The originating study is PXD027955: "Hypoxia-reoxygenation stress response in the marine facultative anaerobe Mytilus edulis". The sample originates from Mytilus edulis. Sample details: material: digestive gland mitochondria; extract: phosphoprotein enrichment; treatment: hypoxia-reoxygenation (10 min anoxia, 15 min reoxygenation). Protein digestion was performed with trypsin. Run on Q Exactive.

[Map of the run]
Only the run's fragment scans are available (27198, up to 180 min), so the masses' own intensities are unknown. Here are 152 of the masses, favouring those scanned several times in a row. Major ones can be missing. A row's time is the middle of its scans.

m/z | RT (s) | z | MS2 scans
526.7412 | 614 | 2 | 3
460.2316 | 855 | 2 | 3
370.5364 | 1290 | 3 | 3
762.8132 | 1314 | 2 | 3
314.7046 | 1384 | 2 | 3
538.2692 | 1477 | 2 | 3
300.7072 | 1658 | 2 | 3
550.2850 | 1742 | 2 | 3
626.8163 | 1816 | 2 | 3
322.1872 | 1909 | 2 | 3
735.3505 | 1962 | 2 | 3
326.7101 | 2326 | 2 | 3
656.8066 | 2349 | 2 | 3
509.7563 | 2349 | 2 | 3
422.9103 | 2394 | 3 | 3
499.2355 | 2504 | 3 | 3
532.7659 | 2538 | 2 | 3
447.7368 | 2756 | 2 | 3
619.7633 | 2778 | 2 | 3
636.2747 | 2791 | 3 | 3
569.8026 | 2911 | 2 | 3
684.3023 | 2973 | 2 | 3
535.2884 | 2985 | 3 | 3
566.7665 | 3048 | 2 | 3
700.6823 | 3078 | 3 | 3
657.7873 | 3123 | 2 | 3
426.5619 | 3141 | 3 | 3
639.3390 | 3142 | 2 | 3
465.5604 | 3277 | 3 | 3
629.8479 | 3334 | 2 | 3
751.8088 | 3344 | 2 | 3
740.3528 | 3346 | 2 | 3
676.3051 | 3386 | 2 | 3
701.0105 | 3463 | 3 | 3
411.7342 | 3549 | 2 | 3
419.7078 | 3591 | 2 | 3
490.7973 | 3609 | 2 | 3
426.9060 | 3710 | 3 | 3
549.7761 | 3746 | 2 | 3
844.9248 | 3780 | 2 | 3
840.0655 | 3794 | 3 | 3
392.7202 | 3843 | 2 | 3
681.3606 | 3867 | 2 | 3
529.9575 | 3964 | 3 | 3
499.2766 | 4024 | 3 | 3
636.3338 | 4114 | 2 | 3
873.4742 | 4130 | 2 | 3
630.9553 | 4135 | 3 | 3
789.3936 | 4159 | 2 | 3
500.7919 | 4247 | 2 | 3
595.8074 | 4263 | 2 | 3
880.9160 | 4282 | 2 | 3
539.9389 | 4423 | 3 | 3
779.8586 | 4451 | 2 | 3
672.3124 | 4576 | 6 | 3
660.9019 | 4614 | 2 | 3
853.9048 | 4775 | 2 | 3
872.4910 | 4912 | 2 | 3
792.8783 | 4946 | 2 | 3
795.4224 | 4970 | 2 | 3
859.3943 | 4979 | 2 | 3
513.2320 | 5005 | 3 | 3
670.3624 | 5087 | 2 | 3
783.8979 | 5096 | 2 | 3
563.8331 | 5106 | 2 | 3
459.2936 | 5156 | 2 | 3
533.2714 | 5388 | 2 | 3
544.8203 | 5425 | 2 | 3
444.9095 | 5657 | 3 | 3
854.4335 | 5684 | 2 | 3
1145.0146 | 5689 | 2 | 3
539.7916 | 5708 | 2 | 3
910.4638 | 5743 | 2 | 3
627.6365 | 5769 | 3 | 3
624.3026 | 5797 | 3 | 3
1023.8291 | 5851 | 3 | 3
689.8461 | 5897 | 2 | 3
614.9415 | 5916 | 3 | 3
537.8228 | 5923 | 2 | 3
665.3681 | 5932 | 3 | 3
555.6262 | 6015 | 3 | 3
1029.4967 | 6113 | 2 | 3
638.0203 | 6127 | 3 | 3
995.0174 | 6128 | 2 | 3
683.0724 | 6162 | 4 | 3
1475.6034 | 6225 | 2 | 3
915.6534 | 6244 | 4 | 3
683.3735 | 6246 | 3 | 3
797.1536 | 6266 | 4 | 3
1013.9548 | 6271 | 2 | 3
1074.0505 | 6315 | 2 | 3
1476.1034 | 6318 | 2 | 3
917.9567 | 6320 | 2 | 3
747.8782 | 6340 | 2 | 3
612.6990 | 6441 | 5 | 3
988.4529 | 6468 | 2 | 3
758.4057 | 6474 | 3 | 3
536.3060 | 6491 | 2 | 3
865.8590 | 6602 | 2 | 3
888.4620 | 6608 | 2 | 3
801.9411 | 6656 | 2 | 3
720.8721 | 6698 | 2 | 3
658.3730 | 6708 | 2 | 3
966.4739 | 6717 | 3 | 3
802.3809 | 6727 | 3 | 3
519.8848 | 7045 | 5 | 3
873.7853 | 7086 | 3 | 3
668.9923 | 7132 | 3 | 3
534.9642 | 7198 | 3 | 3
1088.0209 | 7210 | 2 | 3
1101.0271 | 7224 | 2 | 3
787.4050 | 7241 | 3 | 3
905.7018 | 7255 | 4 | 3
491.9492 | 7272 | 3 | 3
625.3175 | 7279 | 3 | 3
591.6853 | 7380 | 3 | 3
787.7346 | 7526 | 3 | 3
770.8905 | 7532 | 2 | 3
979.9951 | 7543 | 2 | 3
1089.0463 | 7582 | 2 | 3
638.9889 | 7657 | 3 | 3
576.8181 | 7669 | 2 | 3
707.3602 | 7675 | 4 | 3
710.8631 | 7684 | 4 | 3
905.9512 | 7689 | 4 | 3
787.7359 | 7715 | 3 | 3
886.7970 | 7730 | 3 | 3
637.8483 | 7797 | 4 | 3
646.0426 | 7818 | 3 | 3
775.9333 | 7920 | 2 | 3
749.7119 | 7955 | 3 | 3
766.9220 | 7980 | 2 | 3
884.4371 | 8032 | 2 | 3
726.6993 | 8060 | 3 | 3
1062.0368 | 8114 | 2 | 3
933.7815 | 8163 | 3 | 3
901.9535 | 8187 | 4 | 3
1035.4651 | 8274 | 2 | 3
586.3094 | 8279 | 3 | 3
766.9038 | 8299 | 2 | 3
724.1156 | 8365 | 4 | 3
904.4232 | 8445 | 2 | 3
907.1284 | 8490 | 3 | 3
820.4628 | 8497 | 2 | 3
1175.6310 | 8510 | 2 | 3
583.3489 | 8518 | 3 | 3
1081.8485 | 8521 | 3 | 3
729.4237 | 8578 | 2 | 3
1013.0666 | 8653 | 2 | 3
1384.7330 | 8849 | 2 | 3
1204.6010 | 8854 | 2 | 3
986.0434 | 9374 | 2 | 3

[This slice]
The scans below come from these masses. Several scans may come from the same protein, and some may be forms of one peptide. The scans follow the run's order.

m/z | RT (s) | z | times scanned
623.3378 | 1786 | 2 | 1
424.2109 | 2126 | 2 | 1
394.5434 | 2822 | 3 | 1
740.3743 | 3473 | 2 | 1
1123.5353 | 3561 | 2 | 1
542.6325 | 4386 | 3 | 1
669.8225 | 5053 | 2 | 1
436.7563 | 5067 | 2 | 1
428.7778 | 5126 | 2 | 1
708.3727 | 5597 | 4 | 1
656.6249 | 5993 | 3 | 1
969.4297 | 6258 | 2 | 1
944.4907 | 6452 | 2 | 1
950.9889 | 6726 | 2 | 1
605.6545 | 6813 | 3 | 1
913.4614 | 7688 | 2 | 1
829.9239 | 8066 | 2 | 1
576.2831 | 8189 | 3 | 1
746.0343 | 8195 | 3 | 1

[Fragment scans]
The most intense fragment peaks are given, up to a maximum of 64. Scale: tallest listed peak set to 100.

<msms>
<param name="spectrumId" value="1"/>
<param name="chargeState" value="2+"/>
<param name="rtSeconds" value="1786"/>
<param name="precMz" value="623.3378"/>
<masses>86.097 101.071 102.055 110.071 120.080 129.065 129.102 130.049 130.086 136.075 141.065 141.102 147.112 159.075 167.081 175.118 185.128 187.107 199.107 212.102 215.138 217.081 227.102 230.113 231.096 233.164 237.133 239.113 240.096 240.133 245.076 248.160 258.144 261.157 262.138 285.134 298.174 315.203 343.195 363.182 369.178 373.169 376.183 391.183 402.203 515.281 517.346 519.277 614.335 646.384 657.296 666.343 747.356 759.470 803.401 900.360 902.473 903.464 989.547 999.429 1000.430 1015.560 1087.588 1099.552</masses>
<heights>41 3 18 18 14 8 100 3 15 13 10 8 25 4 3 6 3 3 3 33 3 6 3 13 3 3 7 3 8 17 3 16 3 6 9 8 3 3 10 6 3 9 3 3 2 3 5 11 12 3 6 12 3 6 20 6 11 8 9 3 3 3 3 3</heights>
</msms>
Top candidate: unknown

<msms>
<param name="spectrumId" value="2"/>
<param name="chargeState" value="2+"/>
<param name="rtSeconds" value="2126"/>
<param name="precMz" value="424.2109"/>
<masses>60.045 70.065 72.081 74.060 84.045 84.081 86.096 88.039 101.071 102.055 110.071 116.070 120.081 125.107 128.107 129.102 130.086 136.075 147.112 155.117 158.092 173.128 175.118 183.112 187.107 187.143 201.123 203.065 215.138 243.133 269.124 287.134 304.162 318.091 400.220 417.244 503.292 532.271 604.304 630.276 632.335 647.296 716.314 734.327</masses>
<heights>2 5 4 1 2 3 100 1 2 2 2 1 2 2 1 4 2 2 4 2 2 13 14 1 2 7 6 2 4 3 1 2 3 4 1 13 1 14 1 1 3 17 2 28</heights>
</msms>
Top candidate: LSDDLER (0.98)
Assignments: imm(S) (60.045) | imm(E-H2O) (84.045) | imm(L/I) (86.096) | imm(D) (88.039) | imm(E) (102.055) | y1-NH3 (158.092) | a2 (173.128) | y1 (175.118) | b2-H2O (183.112) | b2 (201.123) | int SD (203.065) | int LE-CO (215.138) | int LE (243.133) | y2-NH3 (287.134) | y2 (304.162) | int SDD (318.091) | y3-NH3 (400.220) | y3 (417.244) | y4 (532.271) | y5-NH3 (630.276) | y5 (647.296) | y6-H2O (716.314) | y6 (734.327)

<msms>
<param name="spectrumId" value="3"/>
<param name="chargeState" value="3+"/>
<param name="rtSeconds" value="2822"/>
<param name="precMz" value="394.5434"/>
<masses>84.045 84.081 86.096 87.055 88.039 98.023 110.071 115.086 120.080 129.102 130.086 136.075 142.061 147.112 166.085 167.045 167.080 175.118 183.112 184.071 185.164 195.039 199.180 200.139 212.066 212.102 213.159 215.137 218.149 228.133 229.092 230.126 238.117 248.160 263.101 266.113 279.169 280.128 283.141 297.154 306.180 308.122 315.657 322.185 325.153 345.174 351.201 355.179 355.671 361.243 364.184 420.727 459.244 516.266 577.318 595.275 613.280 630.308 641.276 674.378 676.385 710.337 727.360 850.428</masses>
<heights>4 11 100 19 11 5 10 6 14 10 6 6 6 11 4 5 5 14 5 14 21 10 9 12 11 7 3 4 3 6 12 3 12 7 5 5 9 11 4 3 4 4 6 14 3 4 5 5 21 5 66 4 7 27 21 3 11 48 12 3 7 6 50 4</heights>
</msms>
Top candidate: NNIIPNGHFR (0.99)
Assignments: imm(L/I) (86.096) | a1 (87.055) | imm(H) (110.071) | imm(F) (120.080) | y1 (175.118) | int NI-CO (200.139) | b2-NH3 (212.066) | int PN (212.102) | int NI (228.133) | b2 (229.092) | y3 2+ (230.126) | y5 2+ (315.657) | y2 (322.185) | b3-NH3 (325.153) | y6-NH3 2+ (355.671) | y6 2+ (364.184) | y7 2+ (420.727) | y3 (459.244) | y4 (516.266) | y5-NH3 (613.280) | y5 (630.308) | y6-NH3 (710.337) | y6 (727.360)

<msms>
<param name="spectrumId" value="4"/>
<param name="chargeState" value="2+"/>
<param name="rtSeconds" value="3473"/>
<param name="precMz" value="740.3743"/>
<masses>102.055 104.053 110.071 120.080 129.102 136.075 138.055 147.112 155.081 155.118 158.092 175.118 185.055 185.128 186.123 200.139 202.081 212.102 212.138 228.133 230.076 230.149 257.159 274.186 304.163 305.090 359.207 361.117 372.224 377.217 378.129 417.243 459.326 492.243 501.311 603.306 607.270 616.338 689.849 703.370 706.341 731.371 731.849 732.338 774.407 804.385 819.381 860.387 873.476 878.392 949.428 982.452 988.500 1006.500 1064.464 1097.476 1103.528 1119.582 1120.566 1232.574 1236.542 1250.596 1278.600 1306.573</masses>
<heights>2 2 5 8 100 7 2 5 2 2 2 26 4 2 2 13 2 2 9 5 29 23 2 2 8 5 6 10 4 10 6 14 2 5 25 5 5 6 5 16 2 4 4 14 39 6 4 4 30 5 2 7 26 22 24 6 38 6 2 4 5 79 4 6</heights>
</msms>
Top candidate: TKFDDVASDQVVR (0.99)
Assignments: imm(F) (120.080) | y1-NH3 (158.092) | y1 (175.118) | b2-H2O (212.138) | b2 (230.149) | y2-NH3 (257.159) | y2 (274.186) | b3-H2O (359.207) | b3 (377.217) | int FDD (378.129) | b4 (492.243) | y4 (501.311) | b5 (607.270) | y5 (616.338) | y12 2+ (689.849) | y6 (703.370) | b6 (706.341) | parent-H2O 2+ (731.371) | y7 (774.407) | y8 (873.476) | y9 (988.500) | y10 (1103.528) | y11 (1250.596)
Further peaks fit a co-eluting peptide: NIRDYSEADLER/2 at m/z 740.85, with b2 (228.133) | y2 (304.163) | y3 (417.243) | y5 (603.306) | y7 (819.381) | b7 (878.392) | b8 (949.428) | b9 (1064.464) | y9 (1097.476)

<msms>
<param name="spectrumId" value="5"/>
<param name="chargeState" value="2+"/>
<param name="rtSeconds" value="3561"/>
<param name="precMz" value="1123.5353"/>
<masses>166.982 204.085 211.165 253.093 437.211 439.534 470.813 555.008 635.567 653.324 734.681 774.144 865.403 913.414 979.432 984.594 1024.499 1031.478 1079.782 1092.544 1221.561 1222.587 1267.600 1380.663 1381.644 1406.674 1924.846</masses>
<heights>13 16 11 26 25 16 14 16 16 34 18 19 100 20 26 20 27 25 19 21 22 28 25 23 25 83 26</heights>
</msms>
Top candidate: AIHDC[Carbamidomethyl]DKAIELNPDSAQGYK picked at isotope +1 (0.90)
Assignments: b4 (437.211) | y6 (653.324) | y8 (865.403) | y9 (979.432) | b9 (1024.499) | y10 (1092.544) | y11 (1221.561) | b12 (1380.663)

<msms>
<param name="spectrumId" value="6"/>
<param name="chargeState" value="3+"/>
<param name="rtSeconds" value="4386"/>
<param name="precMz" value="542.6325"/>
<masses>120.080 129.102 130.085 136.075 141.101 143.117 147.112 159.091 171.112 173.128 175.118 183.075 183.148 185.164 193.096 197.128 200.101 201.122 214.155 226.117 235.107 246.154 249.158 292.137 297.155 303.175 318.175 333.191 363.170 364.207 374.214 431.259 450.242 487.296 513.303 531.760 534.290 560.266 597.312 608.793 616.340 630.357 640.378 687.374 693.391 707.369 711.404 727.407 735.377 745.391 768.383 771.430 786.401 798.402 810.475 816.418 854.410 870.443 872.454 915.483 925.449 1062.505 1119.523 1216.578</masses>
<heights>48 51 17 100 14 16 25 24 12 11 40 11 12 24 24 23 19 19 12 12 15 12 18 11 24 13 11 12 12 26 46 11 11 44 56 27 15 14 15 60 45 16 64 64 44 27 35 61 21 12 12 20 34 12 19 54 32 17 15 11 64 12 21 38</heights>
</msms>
Top candidate: KAEALPTVEAELAQR (0.99)
Assignments: y1 (175.118) | y2 (303.175) | y3 (374.214) | y4 (487.296) | b5 (513.303) | y5 (616.340) | y6 (687.374) | b7-H2O (693.391) | b7 (711.404) | y7-H2O (798.402) | b8 (810.475) | y7 (816.418) | y8 (915.483)
Further peaks fit a co-eluting peptide: VAQLPGHAQEFFQR/3 at m/z 543.28, with b2 (171.112) | y3 (450.242) | y4 (597.312) | y6 (854.410) | y7 (925.449) | y8 (1062.505) | y9 (1119.523) | y10 (1216.578)

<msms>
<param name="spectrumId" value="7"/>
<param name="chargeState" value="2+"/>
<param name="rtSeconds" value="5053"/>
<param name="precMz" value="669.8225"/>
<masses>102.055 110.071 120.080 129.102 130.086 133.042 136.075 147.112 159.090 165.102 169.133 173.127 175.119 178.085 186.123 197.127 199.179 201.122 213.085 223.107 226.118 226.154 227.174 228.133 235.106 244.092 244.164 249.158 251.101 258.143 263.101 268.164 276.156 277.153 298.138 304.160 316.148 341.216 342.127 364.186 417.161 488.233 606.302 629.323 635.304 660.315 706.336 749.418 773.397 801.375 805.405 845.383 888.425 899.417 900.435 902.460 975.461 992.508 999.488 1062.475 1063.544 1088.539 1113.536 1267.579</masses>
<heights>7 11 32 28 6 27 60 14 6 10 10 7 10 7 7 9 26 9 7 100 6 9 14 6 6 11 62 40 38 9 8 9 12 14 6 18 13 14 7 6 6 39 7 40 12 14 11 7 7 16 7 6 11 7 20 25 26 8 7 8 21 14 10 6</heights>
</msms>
Top candidate: SYLSDISVDDPK (0.99)
Assignments: y1-H2O (129.102) | y1-NH3 (130.086) | imm(Y) (136.075) | y1 (147.112) | a2 (223.107) | y2-H2O (226.154) | y2 (244.164) | b2 (251.101) | int LSD-H2O (298.138) | int LSD (316.148) | b3 (364.186) | int SVDD (417.161) | y9 2+ (488.233) | y6 (660.315) | y7 (773.397) | y8 (888.425) | y9 (975.461) | y10 (1088.539)

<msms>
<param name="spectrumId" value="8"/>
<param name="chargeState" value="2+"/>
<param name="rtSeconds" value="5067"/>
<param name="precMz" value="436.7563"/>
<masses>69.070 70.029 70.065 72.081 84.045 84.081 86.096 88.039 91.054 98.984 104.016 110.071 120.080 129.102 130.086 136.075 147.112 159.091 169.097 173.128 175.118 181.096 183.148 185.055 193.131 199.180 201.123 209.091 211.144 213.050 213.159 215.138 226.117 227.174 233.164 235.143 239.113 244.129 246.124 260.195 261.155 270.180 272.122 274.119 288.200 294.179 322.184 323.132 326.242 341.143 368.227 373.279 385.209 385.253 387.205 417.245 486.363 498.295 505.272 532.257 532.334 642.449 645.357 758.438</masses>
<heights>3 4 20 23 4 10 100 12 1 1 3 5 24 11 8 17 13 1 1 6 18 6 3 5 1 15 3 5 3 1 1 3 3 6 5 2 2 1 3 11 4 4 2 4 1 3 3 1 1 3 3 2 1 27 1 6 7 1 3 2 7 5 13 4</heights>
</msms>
Top candidate: SIPSDLIK (0.30); else SIPSDILK (0.30)
The I/L forms fit the peaks equally well.
Assignments, assuming the first: imm(P) (70.065) | imm(K-NH3) (84.081) | imm(L/I) (86.096) | imm(D) (88.039) | y1-H2O (129.102) | y1-NH3 (130.086) | y1 (147.112) | a2 (173.128) | b2 (201.123) | y2 (260.195) | a3 (270.180) | y3 (373.279) | b4 (385.209)

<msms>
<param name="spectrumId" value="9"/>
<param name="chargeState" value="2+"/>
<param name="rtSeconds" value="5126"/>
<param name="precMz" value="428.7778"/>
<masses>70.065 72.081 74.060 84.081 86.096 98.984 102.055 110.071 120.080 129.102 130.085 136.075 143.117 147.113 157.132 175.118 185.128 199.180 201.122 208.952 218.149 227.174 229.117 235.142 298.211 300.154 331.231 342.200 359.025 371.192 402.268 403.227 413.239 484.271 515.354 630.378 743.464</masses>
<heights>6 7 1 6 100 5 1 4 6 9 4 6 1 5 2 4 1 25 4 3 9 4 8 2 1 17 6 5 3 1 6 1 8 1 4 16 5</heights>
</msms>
Top candidate: LLDLALAK (0.99)
Assignments: imm(K-NH3) (84.081) | imm(L/I) (86.096) | y1-H2O (129.102) | y1-NH3 (130.085) | y1 (147.113) | int LA-CO (157.132) | int LA (185.128) | a2 (199.180) | y2-NH3 (201.122) | y2 (218.149) | b2 (227.174) | int LD (229.117) | int LAL (298.211) | int DLA (300.154) | y3 (331.231) | b3 (342.200) | y4 (402.268) | int LDLA (413.239) | y5 (515.354) | y6 (630.378) | y7 (743.464)

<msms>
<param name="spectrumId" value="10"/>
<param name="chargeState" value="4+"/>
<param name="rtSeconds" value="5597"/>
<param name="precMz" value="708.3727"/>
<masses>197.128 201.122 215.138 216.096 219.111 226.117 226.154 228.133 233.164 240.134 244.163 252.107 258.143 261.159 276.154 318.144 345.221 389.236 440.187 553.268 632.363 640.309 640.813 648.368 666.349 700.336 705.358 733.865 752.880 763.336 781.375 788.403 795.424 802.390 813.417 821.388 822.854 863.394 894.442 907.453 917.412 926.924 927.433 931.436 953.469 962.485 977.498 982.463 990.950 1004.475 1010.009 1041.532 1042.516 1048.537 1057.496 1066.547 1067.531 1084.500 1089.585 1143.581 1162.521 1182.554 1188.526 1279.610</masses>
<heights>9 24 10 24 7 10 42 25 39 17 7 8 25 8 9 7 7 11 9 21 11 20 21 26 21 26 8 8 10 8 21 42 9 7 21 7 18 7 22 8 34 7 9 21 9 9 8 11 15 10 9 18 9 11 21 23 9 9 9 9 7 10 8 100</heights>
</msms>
Top candidate: IFSTNHLIDLTAPKPGYSDQGSVIEK (0.90)
Assignments: a2 (233.164) | y2-H2O (258.143) | b2 (261.159) | y2 (276.154) | int PGY (318.144) | y3 (389.236) | int STNH (440.187) | y6 (632.363) | y12 2+ (640.309) | y12 2+ iso1 (640.813) | b6 (700.336) | y14 2+ (752.880) | y15 2+ (788.403) | b7-H2O (795.424) | b7 (813.417) | y9 (962.485) | b9 (1041.532) | y11 (1182.554) | y12 (1279.610)

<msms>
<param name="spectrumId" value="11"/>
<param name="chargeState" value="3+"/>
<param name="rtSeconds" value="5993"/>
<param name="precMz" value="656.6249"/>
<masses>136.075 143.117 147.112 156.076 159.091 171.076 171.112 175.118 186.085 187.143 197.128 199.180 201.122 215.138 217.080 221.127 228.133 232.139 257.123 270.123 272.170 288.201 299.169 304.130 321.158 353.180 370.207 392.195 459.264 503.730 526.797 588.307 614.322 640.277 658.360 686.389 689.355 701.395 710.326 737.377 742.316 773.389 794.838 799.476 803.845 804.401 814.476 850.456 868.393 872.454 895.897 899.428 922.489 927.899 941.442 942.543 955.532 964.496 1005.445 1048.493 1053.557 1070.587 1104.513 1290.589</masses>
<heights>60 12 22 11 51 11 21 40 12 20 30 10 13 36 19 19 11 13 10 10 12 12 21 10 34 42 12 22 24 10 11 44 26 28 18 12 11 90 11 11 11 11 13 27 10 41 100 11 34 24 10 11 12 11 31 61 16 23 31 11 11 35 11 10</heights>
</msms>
Top candidate: LGQWEDAYHDLTM[Oxidation]AC[Propionamide]K (0.90)
Assignments: imm(Y) (136.075) | a2 (143.117) | y1 (147.112) | imm(W) (159.091) | b2 (171.112) | y4 2+ (270.123) | b3 (299.169) | y2-NH3 (304.130) | y2 (321.158) | y3 (392.195) | y5 (640.277) | y12 2+ (742.316) | y7 (868.393) | y15-CH4SO 2+ (895.897) | y15 2+ (927.899) | y8-CH4SO (941.442) | y8 (1005.445) | y9-CH4SO (1104.513)

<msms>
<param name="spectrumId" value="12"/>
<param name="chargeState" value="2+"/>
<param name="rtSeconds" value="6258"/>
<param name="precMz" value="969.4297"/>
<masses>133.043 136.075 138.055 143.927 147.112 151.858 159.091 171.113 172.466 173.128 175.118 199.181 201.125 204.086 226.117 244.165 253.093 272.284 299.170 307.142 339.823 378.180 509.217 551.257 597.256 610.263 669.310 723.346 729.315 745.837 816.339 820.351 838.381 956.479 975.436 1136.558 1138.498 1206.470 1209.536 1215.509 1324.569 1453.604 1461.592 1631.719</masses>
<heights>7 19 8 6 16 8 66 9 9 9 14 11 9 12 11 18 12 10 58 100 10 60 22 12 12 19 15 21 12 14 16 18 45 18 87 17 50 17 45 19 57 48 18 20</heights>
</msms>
Against scan 11, the neutral mass is about 30.01 Da lighter. Shared peaks include scan 11's b2, b3 and y1. Moved by the same mass: scan 11's y5 to 610.263, y7 to 838.381, y8 to 975.436.
Top candidate: LGQWEDAYHDLTMAC[Carbamidomethyl]K (0.99)
Assignments: imm(C(cam)) (133.043) | imm(Y) (136.075) | y1 (147.112) | imm(W) (159.091) | b2 (171.113) | int HD (253.093) | b3 (299.170) | y2 (307.142) | y3 (378.180) | y4 (509.217) | b5-NH3 (597.256) | y5 (610.263) | y6 (723.346) | b6 (729.315) | y13 2+ (820.351) | y7 (838.381) | y8 (975.436) | y9 (1138.498) | y10 (1209.536) | b10 (1215.509) | y11 (1324.569) | y12 (1453.604) | b14 (1631.719)

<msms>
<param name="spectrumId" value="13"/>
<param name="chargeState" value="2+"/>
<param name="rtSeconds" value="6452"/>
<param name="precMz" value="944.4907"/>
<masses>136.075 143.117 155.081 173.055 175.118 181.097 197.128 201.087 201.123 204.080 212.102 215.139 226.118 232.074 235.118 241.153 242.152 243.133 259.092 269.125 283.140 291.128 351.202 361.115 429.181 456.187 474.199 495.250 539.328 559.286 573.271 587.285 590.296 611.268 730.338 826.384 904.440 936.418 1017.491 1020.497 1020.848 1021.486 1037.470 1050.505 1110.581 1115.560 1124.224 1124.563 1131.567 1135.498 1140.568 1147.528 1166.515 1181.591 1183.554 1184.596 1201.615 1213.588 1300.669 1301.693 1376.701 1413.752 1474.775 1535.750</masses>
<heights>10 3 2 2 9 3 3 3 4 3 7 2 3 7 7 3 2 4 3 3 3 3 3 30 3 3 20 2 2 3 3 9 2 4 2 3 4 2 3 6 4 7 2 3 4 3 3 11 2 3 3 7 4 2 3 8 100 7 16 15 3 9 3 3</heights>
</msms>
Top candidate: no peptide assigned

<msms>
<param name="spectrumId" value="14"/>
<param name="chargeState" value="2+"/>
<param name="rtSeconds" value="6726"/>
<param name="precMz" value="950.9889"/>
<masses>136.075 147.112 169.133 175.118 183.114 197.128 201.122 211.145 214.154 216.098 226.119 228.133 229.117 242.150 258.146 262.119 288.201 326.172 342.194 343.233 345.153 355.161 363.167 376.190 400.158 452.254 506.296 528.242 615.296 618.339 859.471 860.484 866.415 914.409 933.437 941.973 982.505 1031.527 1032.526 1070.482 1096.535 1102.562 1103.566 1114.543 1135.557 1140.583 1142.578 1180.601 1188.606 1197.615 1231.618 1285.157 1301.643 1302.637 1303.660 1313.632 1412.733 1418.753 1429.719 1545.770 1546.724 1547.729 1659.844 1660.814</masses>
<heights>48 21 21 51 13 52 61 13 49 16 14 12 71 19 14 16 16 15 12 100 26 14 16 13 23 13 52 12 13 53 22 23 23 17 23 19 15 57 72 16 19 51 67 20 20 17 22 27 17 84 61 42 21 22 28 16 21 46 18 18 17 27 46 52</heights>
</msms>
Top candidate: VEFNTLTNTEVFYPVK (0.90)
Assignments: imm(Y) (136.075) | y1 (147.112) | a2 (201.122) | b2 (229.117) | y3 (343.233) | int FNT-H2O (345.153) | int FNT (363.167) | b3 (376.190) | y4 (506.296) | parent-H2O 2+ (941.973) | y10-NH3 (1180.601) | y10 (1197.615)

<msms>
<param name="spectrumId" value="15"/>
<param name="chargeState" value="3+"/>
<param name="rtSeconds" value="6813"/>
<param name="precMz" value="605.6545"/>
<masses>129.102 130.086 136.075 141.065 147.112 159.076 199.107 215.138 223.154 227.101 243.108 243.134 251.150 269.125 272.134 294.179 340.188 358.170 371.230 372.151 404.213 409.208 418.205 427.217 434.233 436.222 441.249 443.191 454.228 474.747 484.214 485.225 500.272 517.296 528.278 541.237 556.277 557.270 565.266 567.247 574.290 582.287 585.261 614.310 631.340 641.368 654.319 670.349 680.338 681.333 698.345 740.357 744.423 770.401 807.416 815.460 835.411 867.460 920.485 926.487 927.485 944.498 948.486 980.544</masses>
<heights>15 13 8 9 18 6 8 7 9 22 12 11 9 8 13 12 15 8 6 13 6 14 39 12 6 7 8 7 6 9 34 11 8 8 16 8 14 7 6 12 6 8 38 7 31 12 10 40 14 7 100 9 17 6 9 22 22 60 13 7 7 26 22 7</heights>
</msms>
Top candidate: RDPDTIHLPELSFFK (0.99)
Assignments: y1-H2O (129.102) | y1-NH3 (130.086) | y1 (147.112) | int PE-CO (199.107) | int TI (215.138) | int IH-CO (223.154) | int PE (227.101) | int EL (243.134) | int IH (251.150) | b2 (272.134) | y2 (294.179) | int LPE (340.188) | b7 2+ (418.205) | int PDTI (427.217) | y7 2+ (434.233) | y3 (441.249) | b8 2+ (474.747) | b4 (484.214) | y4 (528.278) | a5 (557.270) | b5-H2O (567.247) | int PELSF (574.290) | b5 (585.261) | y5 (641.368) | a6 (670.349) | b6-H2O (680.338) | b6 (698.345) | y6 (770.401) | b7 (835.411) | y7 (867.460) | b8 (948.486) | y8 (980.544)

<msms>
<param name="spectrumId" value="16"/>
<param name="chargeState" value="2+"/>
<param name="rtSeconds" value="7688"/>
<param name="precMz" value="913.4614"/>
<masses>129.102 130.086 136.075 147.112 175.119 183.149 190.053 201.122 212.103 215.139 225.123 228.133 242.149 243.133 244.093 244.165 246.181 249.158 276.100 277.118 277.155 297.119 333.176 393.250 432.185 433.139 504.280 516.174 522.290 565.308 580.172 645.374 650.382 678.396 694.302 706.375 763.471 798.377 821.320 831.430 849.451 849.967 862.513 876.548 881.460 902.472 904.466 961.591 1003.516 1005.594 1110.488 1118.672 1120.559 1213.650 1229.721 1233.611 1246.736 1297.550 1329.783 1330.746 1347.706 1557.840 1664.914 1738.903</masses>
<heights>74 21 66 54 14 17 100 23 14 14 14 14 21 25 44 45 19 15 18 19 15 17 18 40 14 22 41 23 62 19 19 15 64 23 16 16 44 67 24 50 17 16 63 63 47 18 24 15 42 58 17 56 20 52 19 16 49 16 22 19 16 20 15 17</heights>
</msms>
Top candidate: [Acetyl]-M[Oxidation]DQM[Oxidation]QLELLKEFVK (0.99)
Assignments: y1-H2O (129.102) | y1-NH3 (130.086) | y1 (147.112) | b1 (190.053) | y2 (246.181) | y3 (393.250) | b3 (433.139) | y4-H2O (504.280) | b4-CH4SO (516.174) | y4 (522.290) | b4 (580.172) | y5 (650.382) | y6 (763.471) | b6 (821.320) | y7 (876.548) | parent-CH4SO 2+ (881.460) | y8 (1005.594) | y9 (1118.672) | y10-NH3 (1229.721) | y10 (1246.736)

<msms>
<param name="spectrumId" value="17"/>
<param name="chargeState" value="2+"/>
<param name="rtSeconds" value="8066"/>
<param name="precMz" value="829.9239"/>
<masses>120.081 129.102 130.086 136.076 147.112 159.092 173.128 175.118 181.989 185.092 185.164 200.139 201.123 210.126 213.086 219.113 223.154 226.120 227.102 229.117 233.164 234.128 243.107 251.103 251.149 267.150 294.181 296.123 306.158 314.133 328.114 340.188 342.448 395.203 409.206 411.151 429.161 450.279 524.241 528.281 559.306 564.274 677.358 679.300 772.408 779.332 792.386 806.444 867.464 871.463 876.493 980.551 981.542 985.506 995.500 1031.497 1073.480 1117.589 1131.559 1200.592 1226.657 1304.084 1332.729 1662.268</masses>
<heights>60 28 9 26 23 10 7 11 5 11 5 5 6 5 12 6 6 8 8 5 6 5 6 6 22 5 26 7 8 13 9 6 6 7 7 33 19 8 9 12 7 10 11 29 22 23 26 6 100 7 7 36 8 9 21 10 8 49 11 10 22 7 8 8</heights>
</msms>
Relative to scan 15, the neutral mass is about 156.11 Da lighter. The peaks in common include that scan's y1, y2, y4, y7 and y8. Moved by the same mass: scan 15's b4 to 328.114 (b3 here), b5 to 429.161 (b4 here), b7 to 679.300 (b6 here), b8 to 792.386 (b7 here).
Top candidate: DPDTIHLPELSFFK (0.99)
Assignments: imm(F) (120.081) | y1-H2O (129.102) | y1-NH3 (130.086) | y1 (147.112) | int LS-CO (173.128) | a2 (185.092) | int LS (201.123) | b2 (213.086) | int IH-CO (223.154) | int PE (227.102) | int IH (251.149) | y2 (294.181) | int PDT-H2O (296.123) | int PDT (314.133) | b3 (328.114) | int LPE (340.188) | b4-H2O (411.151) | b4 (429.161) | b5-H2O (524.241) | y4 (528.281) | y9 2+ (559.306) | int PDTIH (564.274) | int PDTIHL (677.358) | b6 (679.300) | y13 2+ (772.408) | b7 (792.386) | y7 (867.464) | y8 (980.551) | y9 (1117.589) | b10 (1131.559) | b11-H2O (1200.592)

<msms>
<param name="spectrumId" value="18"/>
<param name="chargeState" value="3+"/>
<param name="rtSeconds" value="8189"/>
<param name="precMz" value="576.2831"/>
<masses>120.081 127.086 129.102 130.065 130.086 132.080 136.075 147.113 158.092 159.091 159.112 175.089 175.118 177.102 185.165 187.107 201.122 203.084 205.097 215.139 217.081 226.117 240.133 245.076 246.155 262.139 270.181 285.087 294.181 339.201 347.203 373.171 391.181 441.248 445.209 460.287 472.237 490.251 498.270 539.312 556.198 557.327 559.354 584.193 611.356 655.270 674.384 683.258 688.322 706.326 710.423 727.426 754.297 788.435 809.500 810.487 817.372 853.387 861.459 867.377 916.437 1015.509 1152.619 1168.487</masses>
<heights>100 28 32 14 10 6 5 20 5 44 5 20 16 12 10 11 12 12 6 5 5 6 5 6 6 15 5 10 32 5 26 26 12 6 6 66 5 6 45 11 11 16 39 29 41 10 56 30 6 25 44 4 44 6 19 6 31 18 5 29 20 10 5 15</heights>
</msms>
Top candidate: DTDDHVALWDVLTAR (0.99)
Assignments: y1-NH3 (158.092) | imm(W) (159.091) | y1 (175.118) | b2 (217.081) | y2 (246.155) | y3 (347.203) | y4 (460.287) | a5 (556.198) | y5 (559.354) | b5 (584.193) | a6 (655.270) | y6 (674.384) | b6 (683.258) | b7 (754.297) | b8 (867.377) | b10 (1168.487)
Further peaks fit a co-eluting peptide: AMIEKDEVVVIGFFK/3 at m/z 575.65, with y1 (147.113) | b2 (203.084) | y2 (294.181) | y3 (441.248) | b4 (445.209) | y4 (498.270) | y5 (611.356) | y6 (710.423) | b7 (817.372) | b8 (916.437) | b9 (1015.509) | y10 (1152.619)

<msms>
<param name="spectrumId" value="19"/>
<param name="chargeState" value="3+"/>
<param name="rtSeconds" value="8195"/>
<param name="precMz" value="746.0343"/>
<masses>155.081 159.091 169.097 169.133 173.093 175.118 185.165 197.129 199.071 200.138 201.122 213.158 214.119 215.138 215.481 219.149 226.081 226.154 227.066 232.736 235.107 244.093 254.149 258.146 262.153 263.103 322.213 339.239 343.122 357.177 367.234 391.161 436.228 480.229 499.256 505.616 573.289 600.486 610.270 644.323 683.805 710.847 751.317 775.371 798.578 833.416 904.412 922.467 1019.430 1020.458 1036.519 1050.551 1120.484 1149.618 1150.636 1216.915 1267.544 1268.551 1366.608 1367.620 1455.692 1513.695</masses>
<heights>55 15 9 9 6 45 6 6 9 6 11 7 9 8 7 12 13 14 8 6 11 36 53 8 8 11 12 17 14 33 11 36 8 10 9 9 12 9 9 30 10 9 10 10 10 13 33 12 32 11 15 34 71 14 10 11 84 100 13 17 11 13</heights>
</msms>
Top candidate: GPVLLQDFVFTDEMAHFNR (0.99)
Assignments: b2 (155.081) | int PV-CO (169.133) | y1 (175.118) | int VL-CO (185.165) | int PV (197.129) | int VL (213.158) | a3 (226.154) | int DF-CO (235.107) | int QD (244.093) | b3 (254.149) | int DF (263.103) | a4 (339.239) | int LQD (357.177) | b4 (367.234) | int QDF (391.161) | y3 (436.228) | y4 (573.289) | y5 (644.323) | y11 2+ (683.805) | y6 (775.371) | y7 (904.412) | y8 (1019.430) | y9 (1120.484) | y10 (1267.544) | y10 iso1 (1268.551) | y11 (1366.608) | y11 iso1 (1367.620) | y12 (1513.695)

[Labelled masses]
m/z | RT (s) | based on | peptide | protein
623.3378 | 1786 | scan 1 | unlabelled | -
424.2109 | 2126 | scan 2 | LSDDLER | ABCB1 (A0A8S3SME4)
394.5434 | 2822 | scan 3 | NNIIPNGHFR | 60S ribosomal protein L13 (A0A8S3TGU8)
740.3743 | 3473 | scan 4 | TKFDDVASDQVVR | C-type lectin domain-containing protein (A0A8S3SVR4)
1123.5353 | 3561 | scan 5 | AIHDC[Carbamidomethyl]DKAIELNPDSAQGYK picked at isotope +1 | ST13 (A0A8S3RF16)
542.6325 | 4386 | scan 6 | KAEALPTVEAELAQR | Liprin-alpha-3,Liprin-alpha-1,Kazrin,Liprin-alpha -2,Liprin-alpha,Liprin-alpha-4 (A0A8S3UUT9)
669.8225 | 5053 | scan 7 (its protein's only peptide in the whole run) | SYLSDISVDDPK | Uncharacterized protein (A0A8S3T554) (rests on one peptide)
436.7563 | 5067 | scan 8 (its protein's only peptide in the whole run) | SIPSDLIK (only a guess) | Tesmin/TSO1-like CXC domain-containing protein (A0A8S3SJS1), if the peptide is right (rests on one peptide)
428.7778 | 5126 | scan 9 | LLDLALAK | TDRD1_4_6_7 (A0A8S3TYJ0)
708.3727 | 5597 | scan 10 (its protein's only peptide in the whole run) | IFSTNHLIDLTAPKPGYSDQGSVIEK | Novel STAND NTPase 3 domain-containing protein (A0A8S3VNM8) (rests on one peptide)
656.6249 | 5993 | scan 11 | LGQWEDAYHDLTM[Oxidation]AC[Propionamide]K | ST13 (A0A8S3RF16)
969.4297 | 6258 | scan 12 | LGQWEDAYHDLTMAC[Carbamidomethyl]K | ST13 (A0A8S3RF16)
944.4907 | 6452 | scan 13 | unlabelled | -
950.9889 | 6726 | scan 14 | VEFNTLTNTEVFYPVK | TDRD1_4_6_7 (A0A8S3TYJ0)
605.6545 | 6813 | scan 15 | RDPDTIHLPELSFFK | ST13 (A0A8S3RF16)
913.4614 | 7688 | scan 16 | [Acetyl]-M[Oxidation]DQM[Oxidation]QLELLKEFVK | ST13 (A0A8S3RF16)
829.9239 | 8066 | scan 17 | DPDTIHLPELSFFK | ST13 (A0A8S3RF16)
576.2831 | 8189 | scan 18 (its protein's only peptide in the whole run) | DTDDHVALWDVLTAR | WDR48 (A0A8S3TXZ6) (rests on one peptide)
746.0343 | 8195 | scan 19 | GPVLLQDFVFTDEMAHFNR | Catalase (A0A8S3TQL2)

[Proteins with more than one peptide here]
- Scans 5, 11, 12, 15, 16 and 17: 5 peptides of ST13 (MEDL_22120, A0A8S3RF16). These scans cover residues 1-14, 18-32, 168-187 and 196-211 of its 401 residues.
- Scans 9 and 14: 2 peptides of TDRD1_4_6_7 (MEDL_51101, A0A8S3TYJ0). These scans cover residues 66-81 and 450-457 of its 858 residues.